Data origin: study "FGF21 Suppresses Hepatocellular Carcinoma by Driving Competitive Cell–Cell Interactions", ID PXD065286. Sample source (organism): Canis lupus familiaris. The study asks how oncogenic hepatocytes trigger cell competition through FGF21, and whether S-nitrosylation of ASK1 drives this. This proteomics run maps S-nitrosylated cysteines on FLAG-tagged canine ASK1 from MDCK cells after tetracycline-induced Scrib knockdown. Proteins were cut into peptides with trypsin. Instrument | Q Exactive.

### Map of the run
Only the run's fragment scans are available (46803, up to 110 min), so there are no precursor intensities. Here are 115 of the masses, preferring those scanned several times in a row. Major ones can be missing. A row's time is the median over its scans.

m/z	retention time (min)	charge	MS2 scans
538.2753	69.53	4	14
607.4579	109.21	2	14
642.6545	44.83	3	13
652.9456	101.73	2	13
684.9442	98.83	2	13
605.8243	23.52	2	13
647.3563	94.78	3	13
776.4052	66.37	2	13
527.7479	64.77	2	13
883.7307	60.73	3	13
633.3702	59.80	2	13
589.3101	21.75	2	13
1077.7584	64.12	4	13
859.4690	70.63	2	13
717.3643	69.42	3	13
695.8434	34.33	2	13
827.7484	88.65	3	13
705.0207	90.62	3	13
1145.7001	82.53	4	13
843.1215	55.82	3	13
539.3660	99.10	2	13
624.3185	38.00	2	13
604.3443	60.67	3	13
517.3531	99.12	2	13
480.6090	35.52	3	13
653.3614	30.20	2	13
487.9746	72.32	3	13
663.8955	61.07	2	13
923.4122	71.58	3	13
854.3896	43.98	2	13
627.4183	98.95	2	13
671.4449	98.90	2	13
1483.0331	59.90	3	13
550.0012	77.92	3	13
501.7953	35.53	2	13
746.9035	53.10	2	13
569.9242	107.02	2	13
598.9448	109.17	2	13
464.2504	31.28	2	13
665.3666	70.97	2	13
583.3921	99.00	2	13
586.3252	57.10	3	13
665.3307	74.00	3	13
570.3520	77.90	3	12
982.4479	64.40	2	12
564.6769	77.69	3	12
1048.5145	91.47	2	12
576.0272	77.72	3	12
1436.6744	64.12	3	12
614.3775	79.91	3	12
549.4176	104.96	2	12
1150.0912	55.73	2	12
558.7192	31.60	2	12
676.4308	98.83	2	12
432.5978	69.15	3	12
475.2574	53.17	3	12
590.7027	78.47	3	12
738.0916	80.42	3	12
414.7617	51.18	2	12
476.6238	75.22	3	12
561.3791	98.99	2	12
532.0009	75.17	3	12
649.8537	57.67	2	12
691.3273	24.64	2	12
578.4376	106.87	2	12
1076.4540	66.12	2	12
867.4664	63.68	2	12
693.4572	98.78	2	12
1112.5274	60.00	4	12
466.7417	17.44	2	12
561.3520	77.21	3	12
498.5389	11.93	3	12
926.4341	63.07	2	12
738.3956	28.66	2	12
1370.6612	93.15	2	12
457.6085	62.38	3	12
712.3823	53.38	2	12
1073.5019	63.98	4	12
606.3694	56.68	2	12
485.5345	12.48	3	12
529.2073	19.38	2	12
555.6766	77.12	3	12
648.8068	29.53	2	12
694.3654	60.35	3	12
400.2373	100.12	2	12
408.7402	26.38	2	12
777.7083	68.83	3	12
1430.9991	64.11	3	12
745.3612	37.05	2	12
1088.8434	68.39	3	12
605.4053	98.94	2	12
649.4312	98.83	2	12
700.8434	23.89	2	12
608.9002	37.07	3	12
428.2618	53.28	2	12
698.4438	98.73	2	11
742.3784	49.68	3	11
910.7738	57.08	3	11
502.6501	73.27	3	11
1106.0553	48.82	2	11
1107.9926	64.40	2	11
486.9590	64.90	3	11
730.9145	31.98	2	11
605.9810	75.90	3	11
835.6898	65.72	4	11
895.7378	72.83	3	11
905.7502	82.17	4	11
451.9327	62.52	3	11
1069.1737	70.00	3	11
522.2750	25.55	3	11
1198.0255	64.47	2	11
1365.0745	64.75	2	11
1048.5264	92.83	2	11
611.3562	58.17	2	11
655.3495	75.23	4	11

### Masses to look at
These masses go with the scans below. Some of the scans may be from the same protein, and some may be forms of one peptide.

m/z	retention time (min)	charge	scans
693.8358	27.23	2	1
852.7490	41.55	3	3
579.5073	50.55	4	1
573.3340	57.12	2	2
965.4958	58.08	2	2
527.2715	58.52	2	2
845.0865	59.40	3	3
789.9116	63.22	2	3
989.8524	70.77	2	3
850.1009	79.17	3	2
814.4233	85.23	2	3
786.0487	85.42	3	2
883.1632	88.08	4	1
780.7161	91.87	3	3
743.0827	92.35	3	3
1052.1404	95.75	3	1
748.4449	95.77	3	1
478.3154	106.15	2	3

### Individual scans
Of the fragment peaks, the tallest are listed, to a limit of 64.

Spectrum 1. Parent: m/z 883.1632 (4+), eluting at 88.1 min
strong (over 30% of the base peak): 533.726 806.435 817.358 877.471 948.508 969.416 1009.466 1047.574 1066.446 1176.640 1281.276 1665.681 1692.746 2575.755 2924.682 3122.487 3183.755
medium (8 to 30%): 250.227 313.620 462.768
Best candidate: C[+45.9877]PPGVVPAC[+45.9877]HNSEDTVTISGPQAEVAAFLEELR isolated at M+1
Estimated confidence: uncertain
Labelled peaks:
- y6+, 806.44
- y7+, 877.47
- y8+, 948.51
- y9+, 1047.57

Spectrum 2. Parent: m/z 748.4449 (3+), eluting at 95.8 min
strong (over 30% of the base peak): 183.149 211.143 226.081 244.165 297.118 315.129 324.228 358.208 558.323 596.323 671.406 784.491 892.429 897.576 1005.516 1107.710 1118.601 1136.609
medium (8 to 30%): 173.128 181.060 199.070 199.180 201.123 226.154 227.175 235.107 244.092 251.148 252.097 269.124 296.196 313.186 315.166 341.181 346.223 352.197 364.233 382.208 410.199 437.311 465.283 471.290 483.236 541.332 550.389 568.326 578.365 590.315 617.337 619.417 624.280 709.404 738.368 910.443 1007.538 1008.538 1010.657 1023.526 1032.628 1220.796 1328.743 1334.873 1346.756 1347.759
Best candidate: ENALMTLHLLPLLLLSLNPK
Estimated confidence: secure
Labelled peaks:
- internal LS-CO, 173.13
- internal LP-CO, 183.15
- internal LL-CO, 199.18
- internal LS, 201.12
- internal LP, 211.14
- b2-H2O+, 226.08
- y2-H2O+, 226.15
- internal LL, 227.18
- b2+, 244.09
- y2+, 244.17
- internal LH, 251.15
- b3-H2O+, 297.12
- b3+, 315.13
- internal SLN, 315.17
- internal LLP, 324.23
- y3-NH3+, 341.18
- internal TLH, 352.20
- y3+, 358.21
- internal LHL, 364.23
- b4-H2O+, 410.20
- internal LLPL, 437.31
- internal TLHL, 465.28
- y4+, 471.29
- internal MTLH, 483.24
- y5+, 558.32
- b11++, 617.34
- y6+, 671.41
- y7+, 784.49
- b8-H2O+, 892.43
- y8+, 897.58
- b8+, 910.44
- b9-H2O+, 1005.52
- y9+, 1010.66
- b9+, 1023.53
- y10+, 1107.71
- b10-H2O+, 1118.60
- b10+, 1136.61
- y11+, 1220.80
- b12-H2O+, 1328.74
- b12+, 1346.76
- b12+ isotope, 1347.76

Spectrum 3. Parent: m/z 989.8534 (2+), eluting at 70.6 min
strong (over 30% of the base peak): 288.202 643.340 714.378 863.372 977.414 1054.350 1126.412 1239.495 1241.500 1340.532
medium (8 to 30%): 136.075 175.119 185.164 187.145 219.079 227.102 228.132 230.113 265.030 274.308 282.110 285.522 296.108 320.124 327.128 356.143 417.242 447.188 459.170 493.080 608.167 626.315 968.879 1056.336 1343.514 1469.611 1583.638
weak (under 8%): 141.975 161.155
Best candidate: C[+45.9877]DMDGATLC[+45.9877]NC[+45.9877]APEELR
Estimated confidence: probable
Labelled peaks:
- y1+, 175.12
- internal PE, 227.10
- internal GAT, 230.11
- b2+, 265.03
- y2+, 288.20
- internal PEE, 356.14
- y3+, 417.24
- b4-H2O+, 493.08
- y5-NH3+, 626.32
- y5+, 643.34
- y6+, 714.38
- y7+, 863.37
- y8+, 977.41
- y9+, 1126.41
- y10+, 1239.50
- y11+, 1340.53
- y14+, 1583.64

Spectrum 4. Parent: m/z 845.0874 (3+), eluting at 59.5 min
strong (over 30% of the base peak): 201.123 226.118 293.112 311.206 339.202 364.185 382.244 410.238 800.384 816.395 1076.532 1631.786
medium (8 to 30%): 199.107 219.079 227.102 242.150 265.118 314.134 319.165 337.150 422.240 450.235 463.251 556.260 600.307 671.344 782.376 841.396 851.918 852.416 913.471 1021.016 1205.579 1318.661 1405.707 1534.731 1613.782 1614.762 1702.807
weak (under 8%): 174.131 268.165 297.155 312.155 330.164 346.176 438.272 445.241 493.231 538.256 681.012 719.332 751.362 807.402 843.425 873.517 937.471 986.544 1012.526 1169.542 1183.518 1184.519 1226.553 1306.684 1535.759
Best candidate: SLYEPAGLAPESLEYIEAHGTGTK
Estimated confidence: secure
Labelled peaks:
- internal EP-CO, 199.11
- b2+, 201.12
- internal PAG, 226.12
- internal EP, 227.10
- internal AGL, 242.15
- internal YE-CO, 265.12
- internal YE, 293.11
- internal ESL-H2O, 312.16
- internal PES, 314.13
- internal ESL, 330.16
- internal PAGL, 339.20
- b3-H2O+, 346.18
- b3+, 364.19
- internal PAGLA, 410.24
- y5-H2O+, 445.24
- y5+, 463.25
- b4+, 493.23
- internal PESLE, 556.26
- y6+, 600.31
- y7+, 671.34
- y8-H2O+, 782.38
- y8+, 800.38
- y15++, 816.40
- y16++, 851.92
- y16++ isotope, 852.42
- y9+, 913.47
- y20++, 1021.02
- y10+, 1076.53
- y11+, 1205.58
- y12+, 1318.66
- y13+, 1405.71
- y14+, 1534.73
- y15-H2O+, 1613.78
- y15-NH3+, 1614.76
- y15+, 1631.79
- y16+, 1702.81

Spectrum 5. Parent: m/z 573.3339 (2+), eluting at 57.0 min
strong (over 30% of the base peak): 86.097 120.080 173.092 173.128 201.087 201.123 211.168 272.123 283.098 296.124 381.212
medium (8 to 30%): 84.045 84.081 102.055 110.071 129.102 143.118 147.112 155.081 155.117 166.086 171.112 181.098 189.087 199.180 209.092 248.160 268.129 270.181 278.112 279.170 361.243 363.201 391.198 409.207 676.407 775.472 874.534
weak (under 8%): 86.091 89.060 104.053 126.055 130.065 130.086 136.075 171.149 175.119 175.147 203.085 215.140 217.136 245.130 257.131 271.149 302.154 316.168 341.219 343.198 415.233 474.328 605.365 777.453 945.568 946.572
Best candidate: AEAVVAMLLTK
Estimated confidence: secure
Labelled peaks:
- imm. E-H2O, 84.05
- imm. K-NH3, 84.08
- imm. L/I, 86.10
- imm. E, 102.06
- imm. M, 104.05
- y1-H2O+, 129.10
- y1-NH3+, 130.09
- y1+, 147.11
- a2+, 173.09
- b2+, 201.09
- y2+, 248.16
- internal AVV, 270.18
- b3+, 272.12
- internal VAM, 302.15
- internal AML, 316.17
- internal AVVA, 341.22
- y3+, 361.24
- internal VAML, 415.23
- y4+, 474.33
- y5+, 605.37
- y6+, 676.41
- y7+, 775.47
- y8+, 874.53

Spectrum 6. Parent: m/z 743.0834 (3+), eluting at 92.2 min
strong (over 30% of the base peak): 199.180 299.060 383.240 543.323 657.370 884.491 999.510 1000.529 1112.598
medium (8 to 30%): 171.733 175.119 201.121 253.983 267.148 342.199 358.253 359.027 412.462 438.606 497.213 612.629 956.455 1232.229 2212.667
Best candidate: LLLEVAYEAILDGGINPASLR
Estimated confidence: probable
Labelled peaks:
- y1+, 175.12
- a2+, 199.18
- internal SL, 201.12
- internal LEV, 342.20
- y5+, 543.32
- y6+, 657.37
- y9+, 884.49
- y10+, 999.51
- y11+, 1112.60

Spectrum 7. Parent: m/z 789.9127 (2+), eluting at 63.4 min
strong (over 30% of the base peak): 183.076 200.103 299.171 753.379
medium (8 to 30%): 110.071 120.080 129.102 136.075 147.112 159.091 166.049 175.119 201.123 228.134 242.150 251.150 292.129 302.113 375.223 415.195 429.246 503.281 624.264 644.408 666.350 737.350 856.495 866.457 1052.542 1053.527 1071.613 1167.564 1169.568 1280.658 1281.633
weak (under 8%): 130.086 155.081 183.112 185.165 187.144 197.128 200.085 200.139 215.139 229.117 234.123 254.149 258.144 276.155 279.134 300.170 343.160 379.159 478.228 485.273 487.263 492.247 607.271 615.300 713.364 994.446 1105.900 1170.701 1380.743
Best candidate: AQVLDWISYQVEK
Estimated confidence: secure
Labelled peaks:
- y1-H2O+, 129.10
- y1-NH3+, 130.09
- imm. Y, 136.08
- y1+, 147.11
- imm. W, 159.09
- b2-NH3+, 183.08
- internal IS-H2O, 183.11
- b2+, 200.10
- internal QV-CO, 200.14
- internal IS, 201.12
- internal QV, 228.13
- internal LD, 229.12
- y2-H2O+, 258.14
- y2+, 276.16
- internal YQ, 292.13
- b3+, 299.17
- internal WI, 300.17
- internal DW, 302.11
- y3+, 375.22
- internal SYQ, 379.16
- internal LDW, 415.20
- internal SYQV, 478.23
- y4-H2O+, 485.27
- internal ISYQ, 492.25
- y4+, 503.28
- y5+, 666.35
- b6+, 713.36
- y6+, 753.38
- y7+, 866.46
- y8+, 1052.54
- y9+, 1167.56
- y10+, 1280.66

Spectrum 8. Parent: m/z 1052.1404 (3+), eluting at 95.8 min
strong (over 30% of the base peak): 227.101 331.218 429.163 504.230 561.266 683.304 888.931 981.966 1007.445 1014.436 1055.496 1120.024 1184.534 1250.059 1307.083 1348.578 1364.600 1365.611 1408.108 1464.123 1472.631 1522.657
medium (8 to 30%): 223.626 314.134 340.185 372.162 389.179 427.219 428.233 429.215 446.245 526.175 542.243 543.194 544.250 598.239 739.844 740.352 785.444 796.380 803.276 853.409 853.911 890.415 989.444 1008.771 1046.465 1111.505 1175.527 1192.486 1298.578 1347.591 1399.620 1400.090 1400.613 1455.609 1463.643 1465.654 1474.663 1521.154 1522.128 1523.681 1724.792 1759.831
Best candidate: LPESDNMEEFWANLIGSVDMVTDDDRR
Estimated confidence: secure
Labelled peaks:
- y3++, 223.63
- internal PE, 227.10
- internal PES, 314.13
- y2+, 331.22
- b3+, 340.19
- internal WAN, 372.16
- y6++, 389.18
- b4+, 427.22
- y3-H2O+, 428.23
- internal PESD, 429.16
- y3-NH3+, 429.22
- y3+, 446.25
- y8++, 504.23
- b5+, 542.24
- y4-NH3+, 544.25
- y4+, 561.27
- y12++, 683.30
- y13++, 739.84
- y13++ isotope, 740.35
- y14++, 796.38
- y15++, 853.41
- y15++ isotope, 853.91
- y16++, 888.93
- y17++, 981.97
- y8-H2O+, 989.44
- y8+, 1007.45
- y26+++, 1014.44
- parent-NH3+++, 1046.47
- y18++, 1055.50
- y19-NH3++, 1111.51
- y19++, 1120.02
- y20-H2O++, 1175.53
- y20++, 1184.53
- b10+, 1192.49
- y21++, 1250.06
- y22-NH3++, 1298.58
- y22++, 1307.08
- y12-H2O+, 1347.59
- y12-NH3+, 1348.58
- y23++, 1364.60
- y12+, 1365.61
- y24++, 1408.11
- y25-H2O++, 1463.64
- y25-NH3++, 1464.12
- y25++, 1472.63
- y26++, 1521.15
- y16-NH3+, 1759.83

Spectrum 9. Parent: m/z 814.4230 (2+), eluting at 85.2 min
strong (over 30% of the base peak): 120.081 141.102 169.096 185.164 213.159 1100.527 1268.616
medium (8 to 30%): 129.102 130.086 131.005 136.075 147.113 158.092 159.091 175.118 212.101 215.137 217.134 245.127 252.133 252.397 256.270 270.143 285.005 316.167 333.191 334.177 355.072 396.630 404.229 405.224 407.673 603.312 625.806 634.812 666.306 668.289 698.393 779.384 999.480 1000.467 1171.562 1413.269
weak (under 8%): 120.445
Best candidate: VLFPATGYLC[+45.9877]LAWK
Estimated confidence: probable
Labelled peaks:
- imm. F, 120.08
- y1-H2O+, 129.10
- y1-NH3+, 130.09
- imm. Y, 136.08
- internal PA-CO, 141.10
- y1+, 147.11
- imm. W, 159.09
- internal PA, 169.10
- a2+, 185.16
- b2+, 213.16
- internal FP-CO, 217.13
- internal FP, 245.13
- internal PAT-H2O, 252.13
- internal PAT, 270.14
- y2-NH3+, 316.17
- y2+, 333.19
- internal GYL, 334.18
- y3+, 404.23
- internal PATGYL, 603.31
- y11-H2O++, 625.81
- y11++, 634.81
- y5+, 666.31
- y6+, 779.38
- y8+, 999.48
- y9+, 1100.53
- y10+, 1171.56
- y11+, 1268.62

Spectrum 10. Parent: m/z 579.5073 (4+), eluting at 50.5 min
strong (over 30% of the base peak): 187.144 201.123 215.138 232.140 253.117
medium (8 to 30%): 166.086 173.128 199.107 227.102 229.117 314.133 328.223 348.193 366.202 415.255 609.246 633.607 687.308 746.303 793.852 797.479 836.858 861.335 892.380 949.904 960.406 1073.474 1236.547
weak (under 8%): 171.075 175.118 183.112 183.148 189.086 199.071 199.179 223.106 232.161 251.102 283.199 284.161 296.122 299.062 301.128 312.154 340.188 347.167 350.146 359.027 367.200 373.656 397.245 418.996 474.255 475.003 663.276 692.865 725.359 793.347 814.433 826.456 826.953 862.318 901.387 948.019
Best candidate: IDTSPESPDHYLVDHC[+45.9877]IDGR
Estimated confidence: probable
Labelled peaks:
- y1+, 175.12
- a2+, 201.12
- b2+, 229.12
- y2+, 232.14
- y5-H2O++, 296.12
- b3-H2O+, 312.15
- internal SPE, 314.13
- y3+, 347.17
- internal PDH, 350.15
- y6++, 373.66
- y5+, 609.25
- y16+++, 633.61
- internal PESPDH, 663.28
- y11++, 687.31
- internal PDHYLV, 725.36
- y6+, 746.30
- y13++, 793.35
- y13++ isotope, 793.85
- y14++, 836.86
- y7+, 861.34
- y15-H2O++, 892.38
- y15++, 901.39
- y16++, 949.90
- y8+, 960.41
- y9+, 1073.47
- y10+, 1236.55

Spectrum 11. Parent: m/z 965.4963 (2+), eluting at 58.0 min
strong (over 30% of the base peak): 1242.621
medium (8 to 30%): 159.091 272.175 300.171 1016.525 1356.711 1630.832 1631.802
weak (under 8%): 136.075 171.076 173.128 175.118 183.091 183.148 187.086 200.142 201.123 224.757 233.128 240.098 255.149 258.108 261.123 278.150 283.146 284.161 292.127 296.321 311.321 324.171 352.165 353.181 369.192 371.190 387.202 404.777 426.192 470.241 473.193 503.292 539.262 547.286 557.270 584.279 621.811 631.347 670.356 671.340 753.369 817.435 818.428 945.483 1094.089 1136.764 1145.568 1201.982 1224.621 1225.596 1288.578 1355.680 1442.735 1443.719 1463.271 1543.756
Best candidate: WLSTSIPEAQWQGSLAR
Estimated confidence: secure
Labelled peaks:
- imm. W, 159.09
- internal LS-CO, 173.13
- y1+, 175.12
- internal LS, 201.12
- a2+, 272.18
- b2+, 300.17
- b3-H2O+, 369.19
- b3+, 387.20
- b4-H2O+, 470.24
- y5+, 503.29
- b5-H2O+, 557.27
- y11++, 621.81
- y6+, 631.35
- b6-H2O+, 670.36
- y7+, 817.44
- y8+, 945.48
- y9+, 1016.53
- y10+, 1145.57
- y11-H2O+, 1224.62
- y11-NH3+, 1225.60
- y11+, 1242.62
- y13+, 1442.74
- y15+, 1630.83

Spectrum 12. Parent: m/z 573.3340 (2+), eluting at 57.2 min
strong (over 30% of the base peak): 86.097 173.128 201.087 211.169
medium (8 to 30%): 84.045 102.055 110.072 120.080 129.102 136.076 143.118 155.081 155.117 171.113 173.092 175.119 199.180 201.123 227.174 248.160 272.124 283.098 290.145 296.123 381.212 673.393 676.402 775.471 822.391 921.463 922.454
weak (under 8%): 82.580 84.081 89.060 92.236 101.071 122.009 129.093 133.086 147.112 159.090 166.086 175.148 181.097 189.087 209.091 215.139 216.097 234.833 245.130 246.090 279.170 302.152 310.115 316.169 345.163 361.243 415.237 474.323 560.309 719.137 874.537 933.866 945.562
Same precursor as scan 5 and at about the same time. Recurring here: that scan's b3+, y1+, y2+, y3+, y4+, y6+, y7+ and y8+.
Best candidate: AEAVVAMLLTK
Estimated confidence: secure
Labelled peaks:
- imm. E-H2O, 84.05
- imm. K-NH3, 84.08
- imm. L/I, 86.10
- imm. E, 102.06
- y1-H2O+, 129.10
- y1+, 147.11
- a2+, 173.09
- b2+, 201.09
- y2+, 248.16
- b3+, 272.12
- internal VAM, 302.15
- internal AML, 316.17
- y3+, 361.24
- internal VAML, 415.24
- y4+, 474.32
- y6+, 676.40
- y7+, 775.47
- y8+, 874.54
- y9+, 945.56

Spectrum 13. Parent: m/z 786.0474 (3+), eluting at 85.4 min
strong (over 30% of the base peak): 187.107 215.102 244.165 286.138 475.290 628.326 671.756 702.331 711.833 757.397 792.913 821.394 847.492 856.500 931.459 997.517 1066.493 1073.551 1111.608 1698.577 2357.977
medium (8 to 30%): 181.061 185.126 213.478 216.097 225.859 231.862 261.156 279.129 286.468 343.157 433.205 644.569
Best candidate: DVAFVTMLNDIAASSPSAM(+15.99)PFR
Estimated confidence: uncertain
Labelled peaks:
- a2+, 187.11
- b2+, 215.10
- b3+, 286.14
- internal LND, 343.16
- b4+, 433.21
- y7-CH4SO+, 757.40
- y7+, 821.39
- y9-CH4SO+, 931.46
- y10+, 1066.49

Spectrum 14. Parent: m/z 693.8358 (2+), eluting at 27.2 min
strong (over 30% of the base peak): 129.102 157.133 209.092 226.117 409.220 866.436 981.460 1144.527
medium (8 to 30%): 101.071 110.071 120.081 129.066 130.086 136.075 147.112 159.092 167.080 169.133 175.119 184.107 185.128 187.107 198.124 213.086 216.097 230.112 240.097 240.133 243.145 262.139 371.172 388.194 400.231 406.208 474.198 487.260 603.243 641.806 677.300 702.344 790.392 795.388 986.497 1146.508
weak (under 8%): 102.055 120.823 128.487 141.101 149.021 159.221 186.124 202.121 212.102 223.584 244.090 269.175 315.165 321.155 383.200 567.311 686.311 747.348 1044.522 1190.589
Best candidate: NKYDASAIDFSR
Estimated confidence: secure
Labelled peaks:
- imm. F, 120.08
- imm. Y, 136.08
- y1+, 175.12
- internal ASA-H2O, 212.10
- b2-NH3+, 226.12
- internal ASA, 230.11
- b2+, 243.15
- b3-H2O+, 388.19
- b3+, 406.21
- y3+, 409.22
- y8+, 866.44
- y9+, 981.46
- y10+, 1144.53

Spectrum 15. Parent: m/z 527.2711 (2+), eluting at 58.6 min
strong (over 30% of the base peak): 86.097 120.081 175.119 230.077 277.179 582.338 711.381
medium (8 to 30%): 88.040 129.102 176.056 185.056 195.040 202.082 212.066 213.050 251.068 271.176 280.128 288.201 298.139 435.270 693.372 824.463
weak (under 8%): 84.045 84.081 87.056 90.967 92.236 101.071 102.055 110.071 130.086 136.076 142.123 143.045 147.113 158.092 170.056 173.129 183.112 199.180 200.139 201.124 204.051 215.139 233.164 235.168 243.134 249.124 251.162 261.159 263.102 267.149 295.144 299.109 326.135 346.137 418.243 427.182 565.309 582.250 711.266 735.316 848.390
Best candidate: DNLEFFLR
Estimated confidence: secure
Labelled peaks:
- imm. E-H2O, 84.05
- imm. L/I, 86.10
- imm. N, 87.06
- a1+, 88.04
- imm. E, 102.06
- imm. F, 120.08
- y1-NH3+, 158.09
- y1+, 175.12
- a2+, 202.08
- b2-H2O+, 212.07
- b2-NH3+, 213.05
- internal LE-CO, 215.14
- b2+, 230.08
- internal FL-CO, 233.16
- internal LE, 243.13
- internal FL, 261.16
- internal FF-CO, 267.15
- y2-NH3+, 271.18
- y2+, 288.20
- internal FF, 295.14
- b3-NH3+, 326.14
- y3-NH3+, 418.24
- y3+, 435.27
- y4-NH3+, 565.31
- y4+, 582.34
- y5-H2O+, 693.37
- y5+, 711.38
- y6+, 824.46

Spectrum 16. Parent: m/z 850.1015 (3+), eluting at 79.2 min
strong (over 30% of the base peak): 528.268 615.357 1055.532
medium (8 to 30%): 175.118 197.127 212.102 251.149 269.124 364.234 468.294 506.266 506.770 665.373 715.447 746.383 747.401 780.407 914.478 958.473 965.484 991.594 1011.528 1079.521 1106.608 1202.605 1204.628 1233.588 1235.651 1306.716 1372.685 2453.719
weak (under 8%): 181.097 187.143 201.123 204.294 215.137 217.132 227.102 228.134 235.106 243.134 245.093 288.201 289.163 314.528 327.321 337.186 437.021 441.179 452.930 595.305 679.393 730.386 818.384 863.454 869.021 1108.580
Best candidate: LHLLGMDANPNGLFPPMDFPVPR
Estimated confidence: secure
Labelled peaks:
- y1+, 175.12
- internal PV, 197.13
- internal NP, 212.10
- b2+, 251.15
- internal PNG, 269.12
- b3+, 364.23
- internal PPMD, 441.18
- y4+, 468.29
- y9++, 528.27
- y5+, 615.36
- b6+, 665.37
- y6+, 730.39
- b7+, 780.41
- y8+, 958.47
- b9+, 965.48
- y9+, 1055.53
- y10+, 1202.61
- b12+, 1233.59
- y12+, 1372.69

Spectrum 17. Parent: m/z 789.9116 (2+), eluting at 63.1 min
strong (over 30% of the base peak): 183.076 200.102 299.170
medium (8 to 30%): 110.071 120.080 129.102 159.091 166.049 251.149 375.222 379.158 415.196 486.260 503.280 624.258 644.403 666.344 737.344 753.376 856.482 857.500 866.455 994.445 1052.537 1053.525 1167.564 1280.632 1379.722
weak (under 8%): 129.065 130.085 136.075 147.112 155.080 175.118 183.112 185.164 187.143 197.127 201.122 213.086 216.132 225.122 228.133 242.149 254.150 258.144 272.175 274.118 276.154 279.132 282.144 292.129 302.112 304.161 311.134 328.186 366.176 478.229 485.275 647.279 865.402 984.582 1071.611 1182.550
The same precursor as scan 7 and at about the same time. The peaks in common include that scan's y2+, y3+, y4+, y5+, y6+, y7+, y8+ and y9+.
Best candidate: AQVLDWISYQVEK
Estimated confidence: secure
Labelled peaks:
- y1-H2O+, 129.10
- y1-NH3+, 130.09
- imm. Y, 136.08
- y1+, 147.11
- imm. W, 159.09
- b2-NH3+, 183.08
- internal IS-H2O, 183.11
- b2+, 200.10
- internal IS, 201.12
- internal QV, 228.13
- y2-H2O+, 258.14
- internal DW-CO, 274.12
- y2+, 276.15
- b3-NH3+, 282.14
- internal YQ, 292.13
- b3+, 299.17
- internal DW, 302.11
- internal VLD, 328.19
- y3+, 375.22
- internal SYQ, 379.16
- internal LDW, 415.20
- internal SYQV, 478.23
- y4-H2O+, 485.28
- y4+, 503.28
- y5+, 666.34
- y6+, 753.38
- y7+, 866.46
- y8+, 1052.54
- y9+, 1167.56
- y11+, 1379.72

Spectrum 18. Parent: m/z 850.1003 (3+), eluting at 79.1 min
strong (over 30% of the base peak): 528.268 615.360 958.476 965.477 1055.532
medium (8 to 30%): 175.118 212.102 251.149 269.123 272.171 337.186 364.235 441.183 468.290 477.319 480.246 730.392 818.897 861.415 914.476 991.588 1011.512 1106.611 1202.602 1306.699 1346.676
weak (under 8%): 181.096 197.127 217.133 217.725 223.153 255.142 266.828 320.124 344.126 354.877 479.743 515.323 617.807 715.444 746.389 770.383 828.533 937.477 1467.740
The same precursor as scan 16 and at about the same time. Recurring here: that scan's y1+, y4+, y5+, y6+, y8+, y9+, y9++ and y10+.
Best candidate: LHLLGMDANPNGLFPPMDFPVPR
Estimated confidence: secure
Labelled peaks:
- y1+, 175.12
- internal PV, 197.13
- internal NP, 212.10
- a2+, 223.15
- b2+, 251.15
- y2-NH3+, 255.14
- internal PNG, 269.12
- y2+, 272.17
- internal PMD, 344.13
- b3+, 364.24
- y4+, 468.29
- b4+, 477.32
- y8++, 479.74
- y9++, 528.27
- y5+, 615.36
- y6+, 730.39
- y7+, 861.42
- y8+, 958.48
- b9+, 965.48
- y9+, 1055.53
- y10+, 1202.60
- b13+, 1346.68

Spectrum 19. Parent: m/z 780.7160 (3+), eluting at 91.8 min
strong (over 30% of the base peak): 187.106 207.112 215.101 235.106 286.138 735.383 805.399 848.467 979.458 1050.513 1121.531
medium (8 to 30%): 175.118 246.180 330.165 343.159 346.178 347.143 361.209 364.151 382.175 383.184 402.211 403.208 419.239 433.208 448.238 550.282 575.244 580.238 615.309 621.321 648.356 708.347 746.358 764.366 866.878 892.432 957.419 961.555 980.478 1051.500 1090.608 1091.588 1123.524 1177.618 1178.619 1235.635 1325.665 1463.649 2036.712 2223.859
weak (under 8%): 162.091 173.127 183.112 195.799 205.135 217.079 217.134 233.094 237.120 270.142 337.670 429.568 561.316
Best candidate: DVAFVTMLNDIAASSPSAMPFR
Estimated confidence: secure
Labelled peaks:
- y1+, 175.12
- a2+, 187.11
- b2+, 215.10
- b3+, 286.14
- internal LND, 343.16
- internal TML, 346.18
- y3-NH3+, 402.21
- y7++, 403.21
- y3+, 419.24
- b4+, 433.21
- y4+, 550.28
- b6-H2O+, 615.31
- y5+, 621.32
- y6+, 708.35
- b7-H2O+, 746.36
- b7+, 764.37
- y7+, 805.40
- y8+, 892.43
- y9+, 979.46
- y10+, 1050.51
- y11+, 1121.53

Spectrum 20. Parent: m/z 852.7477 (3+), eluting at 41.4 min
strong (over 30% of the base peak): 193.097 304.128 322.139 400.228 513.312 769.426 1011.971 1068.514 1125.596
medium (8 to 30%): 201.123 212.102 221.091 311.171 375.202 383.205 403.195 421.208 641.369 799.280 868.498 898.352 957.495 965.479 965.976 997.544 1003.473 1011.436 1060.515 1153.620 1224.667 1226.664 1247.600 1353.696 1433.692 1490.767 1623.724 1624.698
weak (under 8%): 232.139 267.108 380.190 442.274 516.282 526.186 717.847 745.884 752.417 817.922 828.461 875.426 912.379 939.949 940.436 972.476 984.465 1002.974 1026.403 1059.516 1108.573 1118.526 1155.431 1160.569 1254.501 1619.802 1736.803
Best candidate: GYTVLGSEDGSHEVQEVQQLPAGR
Estimated confidence: secure
Labelled peaks:
- a2+, 193.10
- internal TV, 201.12
- b2+, 221.09
- y2+, 232.14
- internal HE, 267.11
- b3-H2O+, 304.13
- b3+, 322.14
- y4-NH3+, 383.21
- y4+, 400.23
- b4-H2O+, 403.20
- b4+, 421.21
- y5+, 513.31
- b5-H2O+, 516.28
- y6+, 641.37
- y13++, 745.88
- y7+, 769.43
- y15++, 817.92
- y8+, 868.50
- y16++, 875.43
- y17++, 939.95
- y9+, 997.54
- y19-H2O++, 1002.97
- y19-H2O++ isotope, 1003.47
- y19++, 1011.97
- y20-H2O++, 1059.52
- y20++, 1068.51
- y10-NH3+, 1108.57
- b21-H2O++, 1118.53
- y10+, 1125.60
- y11+, 1224.67
- y12+, 1353.70
- y13+, 1490.77

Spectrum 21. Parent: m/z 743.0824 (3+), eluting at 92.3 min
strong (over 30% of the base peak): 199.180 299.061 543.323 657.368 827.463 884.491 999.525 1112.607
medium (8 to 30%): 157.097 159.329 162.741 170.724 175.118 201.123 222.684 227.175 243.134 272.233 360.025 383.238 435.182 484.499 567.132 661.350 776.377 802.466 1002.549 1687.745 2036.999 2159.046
Same precursor as scan 6 and at about the same time. Shared peaks include that scan's y1+, y5+, y6+, y9+, y10+ and y11+.
Best candidate: LLLEVAYEAILDGGINPASLR
Estimated confidence: secure
Labelled peaks:
- y1+, 175.12
- a2+, 199.18
- internal SL, 201.12
- b2+, 227.18
- internal LE, 243.13
- y5+, 543.32
- y6+, 657.37
- b7+, 802.47
- y8+, 827.46
- y9+, 884.49
- y10+, 999.53
- b9+, 1002.55
- y11+, 1112.61

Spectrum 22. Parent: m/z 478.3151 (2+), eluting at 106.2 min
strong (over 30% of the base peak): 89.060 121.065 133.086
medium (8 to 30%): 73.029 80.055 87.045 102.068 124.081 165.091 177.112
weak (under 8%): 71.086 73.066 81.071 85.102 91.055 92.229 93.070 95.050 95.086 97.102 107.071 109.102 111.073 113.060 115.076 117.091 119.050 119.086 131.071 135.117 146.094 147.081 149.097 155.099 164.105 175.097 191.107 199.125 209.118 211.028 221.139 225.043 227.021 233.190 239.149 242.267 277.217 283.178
Best candidate: no reliable match

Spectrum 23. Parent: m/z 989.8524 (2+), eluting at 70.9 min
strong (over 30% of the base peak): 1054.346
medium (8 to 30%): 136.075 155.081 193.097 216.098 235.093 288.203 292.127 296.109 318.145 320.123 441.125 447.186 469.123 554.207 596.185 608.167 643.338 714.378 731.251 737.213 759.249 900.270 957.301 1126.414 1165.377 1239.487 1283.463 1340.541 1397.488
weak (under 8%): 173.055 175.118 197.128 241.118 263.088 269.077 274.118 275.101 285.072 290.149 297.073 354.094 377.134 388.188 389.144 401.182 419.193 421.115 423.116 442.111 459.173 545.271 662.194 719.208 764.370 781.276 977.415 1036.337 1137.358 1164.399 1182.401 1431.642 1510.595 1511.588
The same precursor as scan 3 and at about the same time. Recurring here: that scan's y1+, y2+, y5+, y6+, y8+, y9+, y10+ and y11+.
Best candidate: C[+45.9877]DMDGATLC[+45.9877]NC[+45.9877]APEELR
Estimated confidence: probable
Labelled peaks:
- y1+, 175.12
- y2+, 288.20
- y5+, 643.34
- y6+, 714.38
- y8+, 977.42
- y9+, 1126.41
- y10+, 1239.49
- y11+, 1340.54

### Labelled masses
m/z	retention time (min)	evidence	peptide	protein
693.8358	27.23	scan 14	NKYDASAIDFSR	ELF3
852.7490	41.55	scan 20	GYTVLGSEDGSHEVQEVQQLPAGR	Fatty acid synthase (A0A8C0RN63)
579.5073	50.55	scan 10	IDTSPESPDHYLVDHC[+45.9877]IDGR	Fatty acid synthase (A0A8C0RN63)
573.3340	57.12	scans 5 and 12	AEAVVAMLLTK	Fatty acid synthase (A0A8C0RN63)
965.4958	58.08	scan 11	WLSTSIPEAQWQGSLAR	Fatty acid synthase (A0A8C0RN63)
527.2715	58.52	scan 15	DNLEFFLR	Fatty acid synthase (A0A8C0RN63)
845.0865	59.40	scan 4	SLYEPAGLAPESLEYIEAHGTGTK	Fatty acid synthase (A0A8C0RN63)
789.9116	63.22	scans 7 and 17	AQVLDWISYQVEK	ELF3
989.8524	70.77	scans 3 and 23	C[+45.9877]DMDGATLC[+45.9877]NC[+45.9877]APEELR	ELF3
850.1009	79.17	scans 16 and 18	LHLLGMDANPNGLFPPMDFPVPR	Fatty acid synthase (A0A8C0RN63)
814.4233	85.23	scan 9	VLFPATGYLC[+45.9877]LAWK	Fatty acid synthase (A0A8C0RN63)
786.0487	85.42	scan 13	DVAFVTMLNDIAASSPSAM(+15.99)PFR (uncertain)	Fatty acid synthase (A0A8C0RN63), if the peptide is right
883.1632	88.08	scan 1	C[+45.9877]PPGVVPAC[+45.9877]HNSEDTVTISGPQAEVAAFLEELR isolated at M+1 (uncertain)	Fatty acid synthase (A0A8C0RN63), if the peptide is right
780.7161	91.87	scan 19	DVAFVTMLNDIAASSPSAMPFR	Fatty acid synthase (A0A8C0RN63)
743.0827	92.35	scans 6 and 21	LLLEVAYEAILDGGINPASLR	Fatty acid synthase (A0A8C0RN63)
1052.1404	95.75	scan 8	LPESDNMEEFWANLIGSVDMVTDDDRR	Fatty acid synthase (A0A8C0RN63)
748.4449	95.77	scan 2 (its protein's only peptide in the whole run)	ENALMTLHLLPLLLLSLNPK	MT-ND4 (rests on one peptide)
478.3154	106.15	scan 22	unknown	-

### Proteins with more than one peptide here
- Scans 3, 7, 14, 17 and 23: 3 peptides of ETS-related transcription factor Elf-3 (ELF3, A0A8C0LWK7). These scans cover residues 70-111 of its 369 residues.
- Scans 4, 5, 6, 8, 9, 10, 11, 12, 15, 16, 18, 19, 20 and 21: 11 peptides of Fatty acid synthase (A0A8C0RN63). These scans cover residues 208-234, 276-296, 420-430, 470-493, 642-687, 910-926, 989-996, 1001-1023 and 1063-1096 of its 2725 residues. Scans 1 and 13 may belong here too.